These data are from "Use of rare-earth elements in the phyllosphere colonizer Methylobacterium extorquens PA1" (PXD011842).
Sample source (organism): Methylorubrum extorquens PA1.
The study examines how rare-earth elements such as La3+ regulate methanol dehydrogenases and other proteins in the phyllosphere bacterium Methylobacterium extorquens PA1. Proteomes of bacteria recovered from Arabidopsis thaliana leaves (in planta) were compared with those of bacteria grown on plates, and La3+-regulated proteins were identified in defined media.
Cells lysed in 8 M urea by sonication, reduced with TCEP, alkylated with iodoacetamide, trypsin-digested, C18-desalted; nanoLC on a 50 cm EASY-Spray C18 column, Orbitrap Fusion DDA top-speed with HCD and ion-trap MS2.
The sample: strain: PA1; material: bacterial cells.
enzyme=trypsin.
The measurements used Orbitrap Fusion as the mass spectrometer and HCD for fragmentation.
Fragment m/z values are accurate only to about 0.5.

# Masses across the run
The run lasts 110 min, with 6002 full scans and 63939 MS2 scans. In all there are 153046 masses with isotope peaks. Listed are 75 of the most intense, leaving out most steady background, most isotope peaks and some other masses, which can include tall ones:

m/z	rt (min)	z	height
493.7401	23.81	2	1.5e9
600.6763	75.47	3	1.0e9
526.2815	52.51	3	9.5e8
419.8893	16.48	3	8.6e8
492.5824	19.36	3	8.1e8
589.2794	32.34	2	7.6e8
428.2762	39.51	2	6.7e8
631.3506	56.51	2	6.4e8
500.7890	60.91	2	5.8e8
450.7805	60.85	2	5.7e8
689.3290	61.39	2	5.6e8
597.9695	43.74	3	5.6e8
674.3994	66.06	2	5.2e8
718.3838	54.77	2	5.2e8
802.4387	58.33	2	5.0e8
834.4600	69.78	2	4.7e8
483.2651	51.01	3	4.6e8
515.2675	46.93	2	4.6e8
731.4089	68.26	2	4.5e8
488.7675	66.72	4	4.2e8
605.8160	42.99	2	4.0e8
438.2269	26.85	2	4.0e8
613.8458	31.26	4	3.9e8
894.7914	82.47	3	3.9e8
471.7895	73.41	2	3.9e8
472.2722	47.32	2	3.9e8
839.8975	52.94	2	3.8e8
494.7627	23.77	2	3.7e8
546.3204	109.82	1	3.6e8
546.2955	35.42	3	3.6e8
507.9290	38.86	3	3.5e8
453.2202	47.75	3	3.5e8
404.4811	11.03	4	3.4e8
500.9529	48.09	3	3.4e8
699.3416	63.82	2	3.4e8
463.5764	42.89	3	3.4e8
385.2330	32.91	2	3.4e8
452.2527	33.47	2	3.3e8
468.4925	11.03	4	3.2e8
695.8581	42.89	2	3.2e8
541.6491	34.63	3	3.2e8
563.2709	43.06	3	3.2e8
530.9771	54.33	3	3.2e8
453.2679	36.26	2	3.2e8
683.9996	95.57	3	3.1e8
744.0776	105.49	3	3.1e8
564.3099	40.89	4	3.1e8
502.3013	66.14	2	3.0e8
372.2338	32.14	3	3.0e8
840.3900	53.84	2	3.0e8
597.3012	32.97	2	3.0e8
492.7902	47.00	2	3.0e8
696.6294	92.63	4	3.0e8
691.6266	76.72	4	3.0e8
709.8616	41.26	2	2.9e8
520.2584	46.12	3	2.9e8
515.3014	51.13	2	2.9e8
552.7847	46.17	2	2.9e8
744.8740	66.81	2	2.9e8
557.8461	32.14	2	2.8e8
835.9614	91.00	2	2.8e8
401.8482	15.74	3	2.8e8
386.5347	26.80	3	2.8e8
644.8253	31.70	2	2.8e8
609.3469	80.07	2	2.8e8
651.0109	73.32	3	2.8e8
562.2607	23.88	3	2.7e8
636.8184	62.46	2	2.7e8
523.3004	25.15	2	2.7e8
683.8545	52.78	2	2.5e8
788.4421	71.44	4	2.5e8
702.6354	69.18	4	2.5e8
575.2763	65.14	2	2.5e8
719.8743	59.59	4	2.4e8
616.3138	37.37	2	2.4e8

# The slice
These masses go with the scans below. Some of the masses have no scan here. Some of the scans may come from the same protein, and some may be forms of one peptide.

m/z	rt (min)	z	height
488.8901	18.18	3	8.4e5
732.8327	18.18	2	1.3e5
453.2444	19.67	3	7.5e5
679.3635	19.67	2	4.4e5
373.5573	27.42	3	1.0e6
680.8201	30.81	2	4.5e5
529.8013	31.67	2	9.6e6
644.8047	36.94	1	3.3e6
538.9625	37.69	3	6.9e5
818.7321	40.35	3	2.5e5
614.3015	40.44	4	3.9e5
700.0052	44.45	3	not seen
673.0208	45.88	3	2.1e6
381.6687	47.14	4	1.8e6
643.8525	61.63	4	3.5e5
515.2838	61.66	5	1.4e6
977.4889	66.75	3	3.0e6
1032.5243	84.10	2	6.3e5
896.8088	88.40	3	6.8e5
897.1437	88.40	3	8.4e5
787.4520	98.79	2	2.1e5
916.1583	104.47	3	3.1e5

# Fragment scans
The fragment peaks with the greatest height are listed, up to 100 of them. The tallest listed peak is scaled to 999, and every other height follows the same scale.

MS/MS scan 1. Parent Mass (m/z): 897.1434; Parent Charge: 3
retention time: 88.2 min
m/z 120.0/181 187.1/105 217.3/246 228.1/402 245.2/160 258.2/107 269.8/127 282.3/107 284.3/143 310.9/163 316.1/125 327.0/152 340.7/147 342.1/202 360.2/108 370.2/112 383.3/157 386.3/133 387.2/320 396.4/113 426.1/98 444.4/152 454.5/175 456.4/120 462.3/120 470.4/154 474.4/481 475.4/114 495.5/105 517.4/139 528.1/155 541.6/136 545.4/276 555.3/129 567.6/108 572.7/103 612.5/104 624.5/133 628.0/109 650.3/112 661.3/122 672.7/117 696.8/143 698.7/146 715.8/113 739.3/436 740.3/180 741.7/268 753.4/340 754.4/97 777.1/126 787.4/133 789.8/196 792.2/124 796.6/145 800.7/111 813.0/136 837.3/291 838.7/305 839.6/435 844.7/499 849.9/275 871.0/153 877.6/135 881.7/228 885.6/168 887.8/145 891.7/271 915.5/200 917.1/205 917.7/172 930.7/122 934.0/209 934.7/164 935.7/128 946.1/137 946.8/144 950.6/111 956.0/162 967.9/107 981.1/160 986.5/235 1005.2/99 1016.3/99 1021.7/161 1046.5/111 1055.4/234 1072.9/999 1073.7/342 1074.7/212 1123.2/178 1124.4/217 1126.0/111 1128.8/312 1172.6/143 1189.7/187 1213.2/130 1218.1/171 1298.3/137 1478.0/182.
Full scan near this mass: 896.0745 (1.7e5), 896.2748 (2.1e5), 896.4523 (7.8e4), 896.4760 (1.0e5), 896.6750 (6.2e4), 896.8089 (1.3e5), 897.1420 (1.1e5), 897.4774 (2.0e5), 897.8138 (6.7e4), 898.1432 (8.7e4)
Fragment matches: -
Ranking: unknown

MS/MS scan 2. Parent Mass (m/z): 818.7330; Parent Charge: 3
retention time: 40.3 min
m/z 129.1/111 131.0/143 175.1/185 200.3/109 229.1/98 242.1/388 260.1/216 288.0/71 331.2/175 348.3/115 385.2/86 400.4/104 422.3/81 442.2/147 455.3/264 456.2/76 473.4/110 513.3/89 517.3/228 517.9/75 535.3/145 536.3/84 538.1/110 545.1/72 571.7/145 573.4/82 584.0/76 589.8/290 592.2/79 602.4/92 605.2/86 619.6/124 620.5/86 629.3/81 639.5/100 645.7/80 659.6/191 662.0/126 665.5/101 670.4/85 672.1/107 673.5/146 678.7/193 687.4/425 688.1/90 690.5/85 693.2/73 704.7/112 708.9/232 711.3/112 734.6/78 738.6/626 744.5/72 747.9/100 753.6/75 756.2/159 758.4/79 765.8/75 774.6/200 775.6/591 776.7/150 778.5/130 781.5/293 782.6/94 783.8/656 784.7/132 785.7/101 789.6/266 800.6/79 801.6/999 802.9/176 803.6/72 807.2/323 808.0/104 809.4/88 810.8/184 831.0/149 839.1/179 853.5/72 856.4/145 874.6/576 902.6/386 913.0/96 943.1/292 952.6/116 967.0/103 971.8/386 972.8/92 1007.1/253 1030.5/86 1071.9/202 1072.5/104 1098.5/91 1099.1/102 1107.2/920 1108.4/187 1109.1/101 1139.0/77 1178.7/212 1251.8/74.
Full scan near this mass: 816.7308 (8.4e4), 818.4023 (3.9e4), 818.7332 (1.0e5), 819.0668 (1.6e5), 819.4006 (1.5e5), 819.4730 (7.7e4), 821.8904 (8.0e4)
Fragment matches:
  175.1 y1
  789.6 y15++
  839.1 y16++
  874.6 y17++
  943.1 y18++
  971.8 y19++
  1007.1 y20++
  1107.2 y22++
  738.6 y22+++
  242.1 b2
  442.2 b4
  513.3 b5
  778.5 b8
  711.3 b14++
  1030.5 b11-NH3
Ranking:
  LQAEAGHAVGLVC(+57.02)DASTGGERAER | 0.99
Source protein: Glycosyl transferase (TK0001_4115, A0A2N9ATQ4, Methylorubrum extorquens)

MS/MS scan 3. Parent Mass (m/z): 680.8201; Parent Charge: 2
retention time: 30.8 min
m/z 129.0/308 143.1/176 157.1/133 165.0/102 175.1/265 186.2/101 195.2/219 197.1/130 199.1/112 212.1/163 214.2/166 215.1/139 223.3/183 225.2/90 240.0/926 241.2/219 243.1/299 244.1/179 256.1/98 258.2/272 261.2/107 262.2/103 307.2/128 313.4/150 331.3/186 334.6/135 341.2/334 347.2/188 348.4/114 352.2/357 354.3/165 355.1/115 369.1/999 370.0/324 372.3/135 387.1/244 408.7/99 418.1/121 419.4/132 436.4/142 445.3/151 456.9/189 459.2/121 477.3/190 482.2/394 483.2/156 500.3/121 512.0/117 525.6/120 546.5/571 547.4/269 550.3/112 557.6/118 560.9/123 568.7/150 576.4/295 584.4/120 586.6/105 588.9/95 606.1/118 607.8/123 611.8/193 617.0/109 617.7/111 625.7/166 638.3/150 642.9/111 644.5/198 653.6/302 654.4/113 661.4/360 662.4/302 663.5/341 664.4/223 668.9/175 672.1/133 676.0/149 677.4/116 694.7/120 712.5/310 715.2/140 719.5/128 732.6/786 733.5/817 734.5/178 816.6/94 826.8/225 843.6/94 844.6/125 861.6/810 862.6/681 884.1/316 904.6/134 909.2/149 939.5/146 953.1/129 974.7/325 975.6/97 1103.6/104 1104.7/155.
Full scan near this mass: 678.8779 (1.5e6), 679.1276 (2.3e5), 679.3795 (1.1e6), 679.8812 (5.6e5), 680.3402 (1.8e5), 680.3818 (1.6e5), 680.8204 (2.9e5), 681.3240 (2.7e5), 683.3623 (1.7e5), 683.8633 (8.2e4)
Fragment matches:
  175.1 y1
  331.3 y3
  445.3 y4
  546.5 y5
  661.4 y6
  732.6 y7
  861.6 y8
  974.7 y9
  1103.6 y10
  258.2 b2
  387.1 b3
  500.3 b4
  313.4 y3-H2O
  369.1 b3-H2O
  672.1 precursor-H2O++
  370.0 b3-H2O isotope
  547.4 y5 isotope
  975.6 y9 isotope
Ranking:
  EQELEADTNGVR | 0.99
Source protein: Peptidase M48 domain-containing protein (TK0001_2420, A0A2N9ANZ3, Methylorubrum extorquens)

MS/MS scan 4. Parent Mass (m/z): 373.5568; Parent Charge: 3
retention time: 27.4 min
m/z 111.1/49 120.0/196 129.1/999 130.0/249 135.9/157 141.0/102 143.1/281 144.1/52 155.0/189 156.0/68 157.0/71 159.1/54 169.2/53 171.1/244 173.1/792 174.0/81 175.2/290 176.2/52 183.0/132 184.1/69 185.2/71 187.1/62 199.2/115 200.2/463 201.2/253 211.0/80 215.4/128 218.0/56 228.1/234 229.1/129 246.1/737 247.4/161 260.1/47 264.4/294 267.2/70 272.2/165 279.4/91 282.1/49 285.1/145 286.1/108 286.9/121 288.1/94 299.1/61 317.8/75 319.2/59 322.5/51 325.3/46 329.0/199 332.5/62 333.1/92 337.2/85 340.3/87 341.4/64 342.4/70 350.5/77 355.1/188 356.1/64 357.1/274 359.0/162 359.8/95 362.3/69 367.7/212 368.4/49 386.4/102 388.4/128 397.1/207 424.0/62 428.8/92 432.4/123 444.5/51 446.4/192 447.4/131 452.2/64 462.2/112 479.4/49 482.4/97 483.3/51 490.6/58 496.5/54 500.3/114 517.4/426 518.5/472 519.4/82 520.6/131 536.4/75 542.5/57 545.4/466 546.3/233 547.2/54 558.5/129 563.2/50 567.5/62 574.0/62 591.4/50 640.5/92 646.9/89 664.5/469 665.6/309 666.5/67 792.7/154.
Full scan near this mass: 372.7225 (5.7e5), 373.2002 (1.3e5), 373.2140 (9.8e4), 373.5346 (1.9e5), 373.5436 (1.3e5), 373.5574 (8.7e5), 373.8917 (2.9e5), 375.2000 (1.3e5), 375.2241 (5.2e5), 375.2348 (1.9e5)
Fragment matches:
  397.1 y3
  664.5 y6
  446.4 y8++
  129.1 b2
  200.2 a3
  228.1 b3 or b5++
  367.7 precursor-H2O+++
  135.9 imm(Y)
Ranking:
  GAVVKPGLSYK | 0.95
Source protein: Peptidase M48 domain-containing protein (TK0001_2420, A0A2N9ANZ3, Methylorubrum extorquens)

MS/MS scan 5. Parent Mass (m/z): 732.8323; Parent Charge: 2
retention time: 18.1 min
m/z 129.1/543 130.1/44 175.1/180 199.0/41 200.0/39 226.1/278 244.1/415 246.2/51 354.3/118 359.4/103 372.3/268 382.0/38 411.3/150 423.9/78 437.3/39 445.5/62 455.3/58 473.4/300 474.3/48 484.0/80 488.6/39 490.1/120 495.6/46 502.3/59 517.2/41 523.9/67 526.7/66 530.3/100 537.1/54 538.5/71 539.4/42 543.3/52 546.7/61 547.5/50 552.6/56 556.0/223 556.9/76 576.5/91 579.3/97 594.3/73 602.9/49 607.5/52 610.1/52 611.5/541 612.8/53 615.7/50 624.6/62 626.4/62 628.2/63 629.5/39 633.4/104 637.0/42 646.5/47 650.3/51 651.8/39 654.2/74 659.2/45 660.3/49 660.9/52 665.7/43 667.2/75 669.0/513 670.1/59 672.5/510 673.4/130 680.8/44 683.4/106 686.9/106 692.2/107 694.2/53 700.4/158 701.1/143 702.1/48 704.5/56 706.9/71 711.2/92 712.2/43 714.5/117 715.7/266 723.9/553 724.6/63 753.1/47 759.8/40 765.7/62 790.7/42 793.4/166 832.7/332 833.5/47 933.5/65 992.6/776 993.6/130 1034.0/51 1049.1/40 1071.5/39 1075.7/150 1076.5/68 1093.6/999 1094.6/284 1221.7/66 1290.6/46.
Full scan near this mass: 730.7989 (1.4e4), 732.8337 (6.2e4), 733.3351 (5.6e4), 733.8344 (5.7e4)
Fragment matches:
  175.1 y1
  246.2 y2
  359.4 y3
  672.5 y6
  832.7 y7
  992.6 y8
  1093.6 y9
  1221.7 y10
  611.5 y10++
  669.0 y11++
  129.1 b2
  244.1 b3
  372.3 b4
  473.4 b5
  633.4 b6
  793.4 b7
  1290.6 b12
  226.1 b3-H2O
  354.3 b4-H2O
  455.3 b5-H2O
  723.9 precursor-H2O++
  474.3 b5 isotope
  673.4 y6 isotope
  993.6 y8 isotope
  1094.6 y9 isotope
Ranking:
  GADKTC(+57.02)C(+57.02)PSEIAR | 0.99
Source protein: DUF3253 domain-containing protein (BK022_08225, A0A1S1P6W3, Methylorubrum extorquens)

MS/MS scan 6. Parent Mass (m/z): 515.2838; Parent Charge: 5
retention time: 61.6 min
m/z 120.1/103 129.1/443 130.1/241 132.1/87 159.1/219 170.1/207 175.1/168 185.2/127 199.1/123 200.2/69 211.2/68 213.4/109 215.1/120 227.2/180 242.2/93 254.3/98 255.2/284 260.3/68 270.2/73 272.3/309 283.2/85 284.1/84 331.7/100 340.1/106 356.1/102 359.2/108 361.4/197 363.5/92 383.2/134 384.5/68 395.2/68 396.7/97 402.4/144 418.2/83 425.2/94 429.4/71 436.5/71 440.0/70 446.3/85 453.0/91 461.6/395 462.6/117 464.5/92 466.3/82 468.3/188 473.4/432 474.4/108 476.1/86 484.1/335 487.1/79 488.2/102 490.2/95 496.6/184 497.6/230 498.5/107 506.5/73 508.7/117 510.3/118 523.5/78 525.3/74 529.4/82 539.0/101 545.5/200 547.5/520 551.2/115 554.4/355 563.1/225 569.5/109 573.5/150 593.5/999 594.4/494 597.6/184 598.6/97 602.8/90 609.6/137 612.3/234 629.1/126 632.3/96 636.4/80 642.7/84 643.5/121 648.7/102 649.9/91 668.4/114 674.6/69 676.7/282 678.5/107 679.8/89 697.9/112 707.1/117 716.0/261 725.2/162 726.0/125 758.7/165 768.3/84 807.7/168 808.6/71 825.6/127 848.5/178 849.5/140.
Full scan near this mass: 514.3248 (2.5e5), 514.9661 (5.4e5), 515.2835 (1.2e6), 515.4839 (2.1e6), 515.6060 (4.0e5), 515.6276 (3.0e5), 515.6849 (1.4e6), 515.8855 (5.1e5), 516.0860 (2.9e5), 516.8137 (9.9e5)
Fragment matches:
  175.1 y1
  425.2 y3
  593.5 y5
  461.6 y8++
  547.5 y10++
  676.7 y12++
  725.2 y13++
  484.1 y13+++
  429.4 b3
  270.2 y2-H2O
  272.3 a2
  594.4 y5 isotope
Ranking:
  WLESLRPIEPEETASLKPAHLR | 0.99
Source protein: Peptidase M48 domain-containing protein (TK0001_2420, A0A2N9ANZ3, Methylorubrum extorquens)

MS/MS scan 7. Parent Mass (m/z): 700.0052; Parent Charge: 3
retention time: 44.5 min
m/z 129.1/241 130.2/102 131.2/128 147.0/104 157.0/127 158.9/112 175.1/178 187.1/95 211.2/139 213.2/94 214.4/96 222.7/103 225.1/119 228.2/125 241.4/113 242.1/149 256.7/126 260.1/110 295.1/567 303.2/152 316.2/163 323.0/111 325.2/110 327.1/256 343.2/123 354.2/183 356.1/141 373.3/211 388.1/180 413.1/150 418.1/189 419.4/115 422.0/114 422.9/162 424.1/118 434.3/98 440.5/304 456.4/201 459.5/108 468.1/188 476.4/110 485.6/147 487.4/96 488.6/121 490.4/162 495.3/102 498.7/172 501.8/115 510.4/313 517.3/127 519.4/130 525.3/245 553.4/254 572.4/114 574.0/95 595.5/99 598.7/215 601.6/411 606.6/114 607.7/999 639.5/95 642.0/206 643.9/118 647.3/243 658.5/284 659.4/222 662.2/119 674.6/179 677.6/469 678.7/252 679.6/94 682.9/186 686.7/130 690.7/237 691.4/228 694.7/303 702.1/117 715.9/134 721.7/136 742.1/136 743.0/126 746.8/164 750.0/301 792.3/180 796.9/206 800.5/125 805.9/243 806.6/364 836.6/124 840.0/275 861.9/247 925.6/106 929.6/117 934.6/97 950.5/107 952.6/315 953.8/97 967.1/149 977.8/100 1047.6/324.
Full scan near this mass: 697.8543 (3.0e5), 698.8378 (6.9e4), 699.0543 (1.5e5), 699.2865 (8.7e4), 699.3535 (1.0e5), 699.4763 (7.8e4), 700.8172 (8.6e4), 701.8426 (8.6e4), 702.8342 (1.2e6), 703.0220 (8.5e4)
Fragment matches:
  175.1 y1
  519.4 y5
  606.6 y6
  677.6 y7
  952.6 y9
  510.4 y15+++
  934.6 b10
  468.1 b10++
  1047.6 b11
  214.4 a2
  553.4 b6-NH3 or y17+++
  574.0 b12++ or y11-H2O++
  678.7 y7 isotope
Ranking:
  LQAEAGHAVGLVC(+57.02)DASTGGER | 0.98
Source protein: Glycosyl transferase (TK0001_4115, A0A2N9ATQ4, Methylorubrum extorquens)

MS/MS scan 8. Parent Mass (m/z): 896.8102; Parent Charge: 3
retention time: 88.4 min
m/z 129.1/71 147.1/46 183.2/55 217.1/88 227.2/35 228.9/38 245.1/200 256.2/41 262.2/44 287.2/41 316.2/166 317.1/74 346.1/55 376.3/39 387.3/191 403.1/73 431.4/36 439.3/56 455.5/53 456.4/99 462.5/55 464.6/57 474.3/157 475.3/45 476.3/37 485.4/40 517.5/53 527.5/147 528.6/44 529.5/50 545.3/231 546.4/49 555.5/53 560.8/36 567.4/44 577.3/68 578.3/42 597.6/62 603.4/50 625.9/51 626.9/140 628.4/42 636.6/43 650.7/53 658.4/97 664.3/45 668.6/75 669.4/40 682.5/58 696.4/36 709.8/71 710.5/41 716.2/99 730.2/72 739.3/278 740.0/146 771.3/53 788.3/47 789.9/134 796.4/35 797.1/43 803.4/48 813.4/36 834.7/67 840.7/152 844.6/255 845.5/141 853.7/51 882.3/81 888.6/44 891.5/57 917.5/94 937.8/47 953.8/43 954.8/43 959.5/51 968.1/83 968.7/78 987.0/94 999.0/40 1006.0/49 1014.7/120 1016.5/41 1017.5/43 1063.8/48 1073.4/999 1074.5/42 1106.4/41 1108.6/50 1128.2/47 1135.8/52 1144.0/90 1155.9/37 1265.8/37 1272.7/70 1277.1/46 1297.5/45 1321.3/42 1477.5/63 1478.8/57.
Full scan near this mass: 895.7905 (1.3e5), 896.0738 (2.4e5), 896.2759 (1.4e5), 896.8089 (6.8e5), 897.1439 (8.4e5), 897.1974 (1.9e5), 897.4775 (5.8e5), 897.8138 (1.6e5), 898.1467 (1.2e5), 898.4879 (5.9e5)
Fragment matches:
  262.2 y2
  577.3 y5
  789.9 y16++
  1144.0 y24++
  1265.8 y26++
  256.2 b3
  403.1 b4
  474.3 b5
  545.3 b6
  245.1 y2-NH3
  456.4 b5-H2O
  527.5 b6-H2O
  475.3 b5 isotope
  528.6 b6-H2O isotope
  546.4 b6 isotope
Ranking:
  ASPFAAPLTAALTPQGPAGHAIADLSSR | 0.85
Source protein: Glycosyl transferase (TK0001_4115, A0A2N9ATQ4, Methylorubrum extorquens)

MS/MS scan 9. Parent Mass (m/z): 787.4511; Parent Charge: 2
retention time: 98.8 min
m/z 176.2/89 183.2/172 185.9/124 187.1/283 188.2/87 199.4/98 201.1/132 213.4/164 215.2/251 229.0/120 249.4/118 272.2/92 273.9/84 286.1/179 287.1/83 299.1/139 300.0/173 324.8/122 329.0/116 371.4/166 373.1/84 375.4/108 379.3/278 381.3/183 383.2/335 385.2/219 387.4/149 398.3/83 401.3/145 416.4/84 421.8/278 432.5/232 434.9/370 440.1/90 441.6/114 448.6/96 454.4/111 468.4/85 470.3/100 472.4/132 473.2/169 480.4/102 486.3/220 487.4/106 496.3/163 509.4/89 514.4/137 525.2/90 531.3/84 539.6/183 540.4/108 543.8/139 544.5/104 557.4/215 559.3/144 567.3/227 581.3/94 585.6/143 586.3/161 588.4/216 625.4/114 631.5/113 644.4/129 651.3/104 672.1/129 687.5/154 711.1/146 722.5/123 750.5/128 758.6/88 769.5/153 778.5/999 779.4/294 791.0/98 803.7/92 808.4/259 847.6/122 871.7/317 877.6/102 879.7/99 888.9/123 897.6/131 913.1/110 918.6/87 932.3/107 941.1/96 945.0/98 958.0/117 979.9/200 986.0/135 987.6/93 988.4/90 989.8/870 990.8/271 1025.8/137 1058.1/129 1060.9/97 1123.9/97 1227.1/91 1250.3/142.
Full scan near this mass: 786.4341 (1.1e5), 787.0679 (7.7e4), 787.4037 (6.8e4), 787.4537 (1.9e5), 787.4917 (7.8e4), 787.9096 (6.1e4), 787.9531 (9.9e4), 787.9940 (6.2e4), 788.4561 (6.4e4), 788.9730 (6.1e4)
Fragment matches:
  375.4 y3
  432.5 y4
  989.8 y9
  1060.9 y10
  215.2 b2
  286.1 b3
  401.3 b4
  514.4 b5
  585.6 b6
  383.2 b4-H2O
  496.3 b5-H2O
  567.3 b6-H2O
  557.4 a6
  778.5 precursor-H2O++
  990.8 y9 isotope
Ranking:
  TLADLAPYLALGVTR | 0.98
Source protein: Glycosyl transferase (TK0001_4115, A0A2N9ATQ4, Methylorubrum extorquens)

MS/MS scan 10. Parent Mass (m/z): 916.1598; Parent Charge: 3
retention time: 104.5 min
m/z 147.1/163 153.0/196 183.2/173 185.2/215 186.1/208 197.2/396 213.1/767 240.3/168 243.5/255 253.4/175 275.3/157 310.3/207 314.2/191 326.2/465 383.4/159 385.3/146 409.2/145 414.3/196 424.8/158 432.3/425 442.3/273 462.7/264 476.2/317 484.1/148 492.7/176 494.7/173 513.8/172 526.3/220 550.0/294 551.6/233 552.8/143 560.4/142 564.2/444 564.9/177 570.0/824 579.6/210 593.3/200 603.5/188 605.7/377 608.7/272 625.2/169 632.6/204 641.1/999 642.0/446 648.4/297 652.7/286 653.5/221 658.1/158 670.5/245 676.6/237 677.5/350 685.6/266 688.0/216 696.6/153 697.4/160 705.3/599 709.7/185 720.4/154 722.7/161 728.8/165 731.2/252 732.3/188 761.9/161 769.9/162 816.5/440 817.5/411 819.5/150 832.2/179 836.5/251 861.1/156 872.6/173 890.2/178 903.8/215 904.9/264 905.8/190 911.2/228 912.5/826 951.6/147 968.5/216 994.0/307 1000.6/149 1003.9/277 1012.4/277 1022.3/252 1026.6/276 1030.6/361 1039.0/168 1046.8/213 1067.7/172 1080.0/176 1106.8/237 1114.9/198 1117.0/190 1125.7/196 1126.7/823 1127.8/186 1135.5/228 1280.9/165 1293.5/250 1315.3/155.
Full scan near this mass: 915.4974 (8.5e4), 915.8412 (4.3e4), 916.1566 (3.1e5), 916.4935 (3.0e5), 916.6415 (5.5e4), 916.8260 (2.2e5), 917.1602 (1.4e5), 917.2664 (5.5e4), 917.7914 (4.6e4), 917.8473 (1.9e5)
Fragment matches:
  648.4 y6
  705.3 y14++
  670.5 b7
  761.9 b16++
  994.0 b21++
  951.6 y9-H2O
  861.1 y17++ or b18++
  1026.6 y10 or b11
Ranking:
  ASPFAVPLTAALTPQGPTGHAIADLSSR | 0.50
Source protein: a variant or close relative of Glycosyl transferase (TK0001_4115, A0A2N9ATQ4, Methylorubrum extorquens), if the peptide is right

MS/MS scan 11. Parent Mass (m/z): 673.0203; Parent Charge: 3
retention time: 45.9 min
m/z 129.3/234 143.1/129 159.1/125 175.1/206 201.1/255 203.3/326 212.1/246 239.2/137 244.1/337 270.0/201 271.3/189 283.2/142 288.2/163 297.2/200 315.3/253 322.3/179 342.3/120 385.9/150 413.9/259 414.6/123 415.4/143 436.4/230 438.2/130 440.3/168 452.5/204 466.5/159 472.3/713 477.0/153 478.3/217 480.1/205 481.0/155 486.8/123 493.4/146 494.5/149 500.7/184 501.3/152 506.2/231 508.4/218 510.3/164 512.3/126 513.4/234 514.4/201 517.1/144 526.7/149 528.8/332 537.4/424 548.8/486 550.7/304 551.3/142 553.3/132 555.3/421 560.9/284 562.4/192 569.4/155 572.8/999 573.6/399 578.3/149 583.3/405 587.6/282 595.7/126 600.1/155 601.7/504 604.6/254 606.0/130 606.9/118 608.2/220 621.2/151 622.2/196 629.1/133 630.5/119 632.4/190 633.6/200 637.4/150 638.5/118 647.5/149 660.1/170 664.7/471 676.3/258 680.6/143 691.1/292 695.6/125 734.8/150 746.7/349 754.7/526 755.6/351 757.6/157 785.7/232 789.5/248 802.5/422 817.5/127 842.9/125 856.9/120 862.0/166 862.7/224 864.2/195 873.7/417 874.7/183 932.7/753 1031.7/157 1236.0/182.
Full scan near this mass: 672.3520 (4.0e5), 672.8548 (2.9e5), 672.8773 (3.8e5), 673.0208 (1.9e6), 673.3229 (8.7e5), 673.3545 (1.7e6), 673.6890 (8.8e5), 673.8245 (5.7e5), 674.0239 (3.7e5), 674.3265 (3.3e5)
Fragment matches:
  288.2 y2
  472.3 y4
  587.6 y5
  802.5 y7
  873.7 y8
  691.1 y14++
  734.8 y15++
  203.3 b2
  550.7 b5
  637.4 b6
  862.7 b9
  537.4 b11++
  572.8 b12++
  874.7 y8 isotope
Ranking:
  TTPHLSPAGPNAAQSDAIIR | 0.99
Source protein: ABC transporter ATP-binding protein (KEC54_04455, A0AAX3WH43, Methylorubrum extorquens)

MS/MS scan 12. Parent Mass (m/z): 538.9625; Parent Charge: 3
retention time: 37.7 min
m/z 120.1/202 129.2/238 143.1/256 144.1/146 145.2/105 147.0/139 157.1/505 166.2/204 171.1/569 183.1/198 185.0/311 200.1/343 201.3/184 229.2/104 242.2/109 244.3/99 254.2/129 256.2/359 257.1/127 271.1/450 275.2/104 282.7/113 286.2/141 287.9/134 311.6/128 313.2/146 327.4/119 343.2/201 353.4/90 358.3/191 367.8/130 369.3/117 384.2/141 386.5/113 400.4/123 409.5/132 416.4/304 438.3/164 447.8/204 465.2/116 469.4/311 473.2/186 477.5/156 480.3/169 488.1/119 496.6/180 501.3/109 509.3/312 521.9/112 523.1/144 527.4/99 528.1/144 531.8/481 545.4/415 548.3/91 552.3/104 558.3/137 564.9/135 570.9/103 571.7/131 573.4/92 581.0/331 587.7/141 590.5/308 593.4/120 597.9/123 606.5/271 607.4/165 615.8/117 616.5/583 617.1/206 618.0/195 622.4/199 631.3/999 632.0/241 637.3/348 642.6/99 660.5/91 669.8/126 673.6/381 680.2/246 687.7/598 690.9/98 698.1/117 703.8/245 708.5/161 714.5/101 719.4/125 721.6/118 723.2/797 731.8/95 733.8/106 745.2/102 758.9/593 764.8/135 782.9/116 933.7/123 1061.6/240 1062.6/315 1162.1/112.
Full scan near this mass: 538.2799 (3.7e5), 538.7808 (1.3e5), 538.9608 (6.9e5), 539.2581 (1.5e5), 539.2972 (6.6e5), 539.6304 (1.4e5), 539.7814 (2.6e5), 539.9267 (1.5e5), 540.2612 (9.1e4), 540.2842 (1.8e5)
Fragment matches:
  147.0 y1
  275.2 y3
  469.4 y5
  606.5 y6
  719.4 y7
  933.7 y9
  1061.6 y11
  581.0 y12++
  616.5 y13++
  708.5 y15++
  200.1 b2
  271.1 b3
  384.2 b4
  438.3 b5-NH3
  593.4 b7-H2O or b13-H2O++
Ranking:
  AQALAVGADVLHGHGAK | 0.99
Source protein: Glycosyl transferase (TK0001_4115, A0A2N9ATQ4, Methylorubrum extorquens)

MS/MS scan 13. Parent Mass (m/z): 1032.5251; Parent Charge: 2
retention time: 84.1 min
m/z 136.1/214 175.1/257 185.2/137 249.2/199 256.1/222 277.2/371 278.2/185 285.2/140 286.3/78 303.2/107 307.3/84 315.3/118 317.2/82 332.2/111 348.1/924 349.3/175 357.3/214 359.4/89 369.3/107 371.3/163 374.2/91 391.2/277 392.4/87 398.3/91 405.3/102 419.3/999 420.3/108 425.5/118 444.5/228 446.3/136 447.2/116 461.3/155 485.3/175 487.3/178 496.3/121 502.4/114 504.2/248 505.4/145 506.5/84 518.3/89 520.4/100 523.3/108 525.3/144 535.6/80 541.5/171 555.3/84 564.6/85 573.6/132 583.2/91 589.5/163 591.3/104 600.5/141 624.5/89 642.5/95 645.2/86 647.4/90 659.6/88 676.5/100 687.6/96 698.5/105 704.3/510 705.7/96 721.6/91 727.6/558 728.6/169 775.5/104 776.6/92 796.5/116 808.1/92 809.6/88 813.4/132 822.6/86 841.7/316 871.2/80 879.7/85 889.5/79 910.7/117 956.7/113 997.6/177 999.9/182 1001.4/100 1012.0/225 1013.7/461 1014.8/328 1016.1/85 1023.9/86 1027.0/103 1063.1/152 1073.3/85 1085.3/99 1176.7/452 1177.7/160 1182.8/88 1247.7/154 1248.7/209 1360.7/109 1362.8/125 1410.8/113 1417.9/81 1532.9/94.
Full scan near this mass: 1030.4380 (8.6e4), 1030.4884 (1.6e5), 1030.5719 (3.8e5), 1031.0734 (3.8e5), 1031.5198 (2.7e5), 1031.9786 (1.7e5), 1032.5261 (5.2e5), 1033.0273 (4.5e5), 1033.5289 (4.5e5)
Fragment matches:
  175.1 y1
  444.5 y4
  573.6 y5
  727.6 y7
  841.7 y8
  956.7 y9
  1013.7 y10
  1176.7 y11
  1247.7 y12
  624.5 y12++
  1360.7 y13
  1417.9 y14
  1532.9 y15
  277.2 b2
  348.1 b3
  419.3 b4
  647.4 b6
  704.3 b7
  249.2 a2
  676.5 a7
  1023.9 precursor-H2O++
  420.3 b4 isotope
  728.6 y7 isotope
  1014.8 y10 isotope
  1177.7 y11 isotope
Ranking:
  YLAAIDGLAYGDNPGEGLVR | 0.99
Source protein: Peptidase M48 domain-containing protein (TK0001_2420, A0A2N9ANZ3, Methylorubrum extorquens)

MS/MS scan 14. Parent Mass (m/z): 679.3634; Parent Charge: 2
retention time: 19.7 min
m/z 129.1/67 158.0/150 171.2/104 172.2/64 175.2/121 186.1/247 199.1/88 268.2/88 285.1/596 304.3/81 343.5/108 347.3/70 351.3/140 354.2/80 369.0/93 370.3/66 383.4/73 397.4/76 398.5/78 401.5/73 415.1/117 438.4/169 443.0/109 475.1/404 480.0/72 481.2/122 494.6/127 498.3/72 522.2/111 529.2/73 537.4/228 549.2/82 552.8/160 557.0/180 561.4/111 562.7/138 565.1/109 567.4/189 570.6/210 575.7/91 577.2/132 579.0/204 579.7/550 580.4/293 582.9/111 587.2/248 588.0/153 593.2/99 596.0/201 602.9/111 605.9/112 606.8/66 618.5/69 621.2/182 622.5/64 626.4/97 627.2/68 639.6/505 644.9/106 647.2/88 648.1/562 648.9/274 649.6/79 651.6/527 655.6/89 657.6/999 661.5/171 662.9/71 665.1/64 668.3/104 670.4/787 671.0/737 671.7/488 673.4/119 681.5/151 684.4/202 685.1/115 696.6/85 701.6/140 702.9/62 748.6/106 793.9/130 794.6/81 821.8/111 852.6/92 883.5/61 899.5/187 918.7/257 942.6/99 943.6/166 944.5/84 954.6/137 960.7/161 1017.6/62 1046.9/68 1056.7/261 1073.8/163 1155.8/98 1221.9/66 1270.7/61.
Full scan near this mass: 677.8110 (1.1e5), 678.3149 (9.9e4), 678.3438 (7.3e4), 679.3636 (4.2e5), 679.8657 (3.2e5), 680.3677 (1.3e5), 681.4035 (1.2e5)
Fragment matches:
  175.2 y1
  475.1 y4
  701.6 y6
  351.3 y6++
  960.7 y9
  537.4 y10++
  622.5 y12++
  186.1 b2
  285.1 b3
  398.5 b4
  657.6 b7
  883.5 b9
  684.4 y6-NH3
  268.2 b3-NH3
  438.4 b5-NH3
  158.0 a2 or y1-NH3
  587.2 y5-NH3 or y11++
  670.4 precursor-H2O++
Ranking:
  NAVLGTTPEGSRR | 0.99
Source protein: Peptidase M48 domain-containing protein (TK0001_2420, A0A2N9ANZ3, Methylorubrum extorquens)

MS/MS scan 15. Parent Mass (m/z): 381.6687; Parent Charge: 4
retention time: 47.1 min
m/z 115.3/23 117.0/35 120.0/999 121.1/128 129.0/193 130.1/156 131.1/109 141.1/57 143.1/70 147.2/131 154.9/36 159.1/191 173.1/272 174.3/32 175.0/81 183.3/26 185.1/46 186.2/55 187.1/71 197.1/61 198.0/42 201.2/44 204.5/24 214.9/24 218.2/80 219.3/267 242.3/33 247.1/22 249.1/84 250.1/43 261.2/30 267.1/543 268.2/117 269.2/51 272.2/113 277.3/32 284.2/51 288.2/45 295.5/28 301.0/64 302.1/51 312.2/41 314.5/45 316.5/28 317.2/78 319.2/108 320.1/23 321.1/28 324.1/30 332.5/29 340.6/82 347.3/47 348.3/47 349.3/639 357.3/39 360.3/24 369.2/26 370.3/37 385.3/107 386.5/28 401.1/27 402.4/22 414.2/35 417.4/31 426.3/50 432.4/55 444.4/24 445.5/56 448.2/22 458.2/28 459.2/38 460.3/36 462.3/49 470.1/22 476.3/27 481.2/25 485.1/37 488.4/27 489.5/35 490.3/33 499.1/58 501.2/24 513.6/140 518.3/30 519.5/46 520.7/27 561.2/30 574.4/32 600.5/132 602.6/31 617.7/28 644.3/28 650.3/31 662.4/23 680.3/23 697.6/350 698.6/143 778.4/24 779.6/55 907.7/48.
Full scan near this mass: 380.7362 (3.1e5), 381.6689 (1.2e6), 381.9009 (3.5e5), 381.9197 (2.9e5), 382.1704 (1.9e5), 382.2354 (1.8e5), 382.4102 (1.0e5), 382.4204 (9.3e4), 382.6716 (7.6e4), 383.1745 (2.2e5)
Fragment matches: -
Ranking: unknown

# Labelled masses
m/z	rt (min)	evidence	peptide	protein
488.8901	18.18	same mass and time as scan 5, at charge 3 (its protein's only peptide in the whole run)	GADKTC(+57.02)C(+57.02)PSEIAR	DUF3253 domain-containing protein (A0A1S1P6W3) (rests on one peptide)
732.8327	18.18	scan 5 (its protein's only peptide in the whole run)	GADKTC(+57.02)C(+57.02)PSEIAR	DUF3253 domain-containing protein (A0A1S1P6W3) (rests on one peptide)
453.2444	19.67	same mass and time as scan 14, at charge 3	NAVLGTTPEGSRR	Peptidase M48 domain-containing protein (A0A2N9ANZ3)
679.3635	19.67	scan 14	NAVLGTTPEGSRR	Peptidase M48 domain-containing protein (A0A2N9ANZ3)
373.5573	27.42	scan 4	GAVVKPGLSYK	Peptidase M48 domain-containing protein (A0A2N9ANZ3)
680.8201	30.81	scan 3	EQELEADTNGVR	Peptidase M48 domain-containing protein (A0A2N9ANZ3)
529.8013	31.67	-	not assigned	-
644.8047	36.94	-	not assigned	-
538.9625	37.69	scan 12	AQALAVGADVLHGHGAK	Glycosyl transferase (A0A2N9ATQ4)
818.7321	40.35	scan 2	LQAEAGHAVGLVC(+57.02)DASTGGERAER	Glycosyl transferase (A0A2N9ATQ4)
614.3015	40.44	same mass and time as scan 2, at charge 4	LQAEAGHAVGLVC(+57.02)DASTGGERAER	Glycosyl transferase (A0A2N9ATQ4)
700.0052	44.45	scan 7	LQAEAGHAVGLVC(+57.02)DASTGGER	Glycosyl transferase (A0A2N9ATQ4)
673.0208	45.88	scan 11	TTPHLSPAGPNAAQSDAIIR	ABC transporter ATP-binding protein (A0AAX3WH43)
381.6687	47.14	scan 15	not assigned	-
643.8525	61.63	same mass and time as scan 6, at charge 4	WLESLRPIEPEETASLKPAHLR	Peptidase M48 domain-containing protein (A0A2N9ANZ3)
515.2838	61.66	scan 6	WLESLRPIEPEETASLKPAHLR	Peptidase M48 domain-containing protein (A0A2N9ANZ3)
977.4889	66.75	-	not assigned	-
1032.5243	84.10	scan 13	YLAAIDGLAYGDNPGEGLVR	Peptidase M48 domain-containing protein (A0A2N9ANZ3)
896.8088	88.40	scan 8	ASPFAAPLTAALTPQGPAGHAIADLSSR	Glycosyl transferase (A0A2N9ATQ4)
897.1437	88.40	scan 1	not assigned	-
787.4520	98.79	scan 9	TLADLAPYLALGVTR	Glycosyl transferase (A0A2N9ATQ4)
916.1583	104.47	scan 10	ASPFAVPLTAALTPQGPTGHAIADLSSR (uncertain)	a variant or close relative of Glycosyl transferase (A0A2N9ATQ4), if the peptide is right

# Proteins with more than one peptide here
- Scans 2, 7, 8, 9 and 12: 5 peptides of Glycosyl transferase (TK0001_4115, A0A2N9ATQ4, Methylorubrum extorquens). These scans cover residues 2-29, 59-97 and 117-133 of its 419 residues. Scan 10 may belong here too.
- Scans 3, 4, 6, 13 and 14: 5 peptides of Peptidase M48 domain-containing protein (TK0001_2420, A0A2N9ANZ3, Methylorubrum extorquens). These scans cover residues 206-217, 288-307, 333-345, 429-450 and 486-496 of its 500 residues.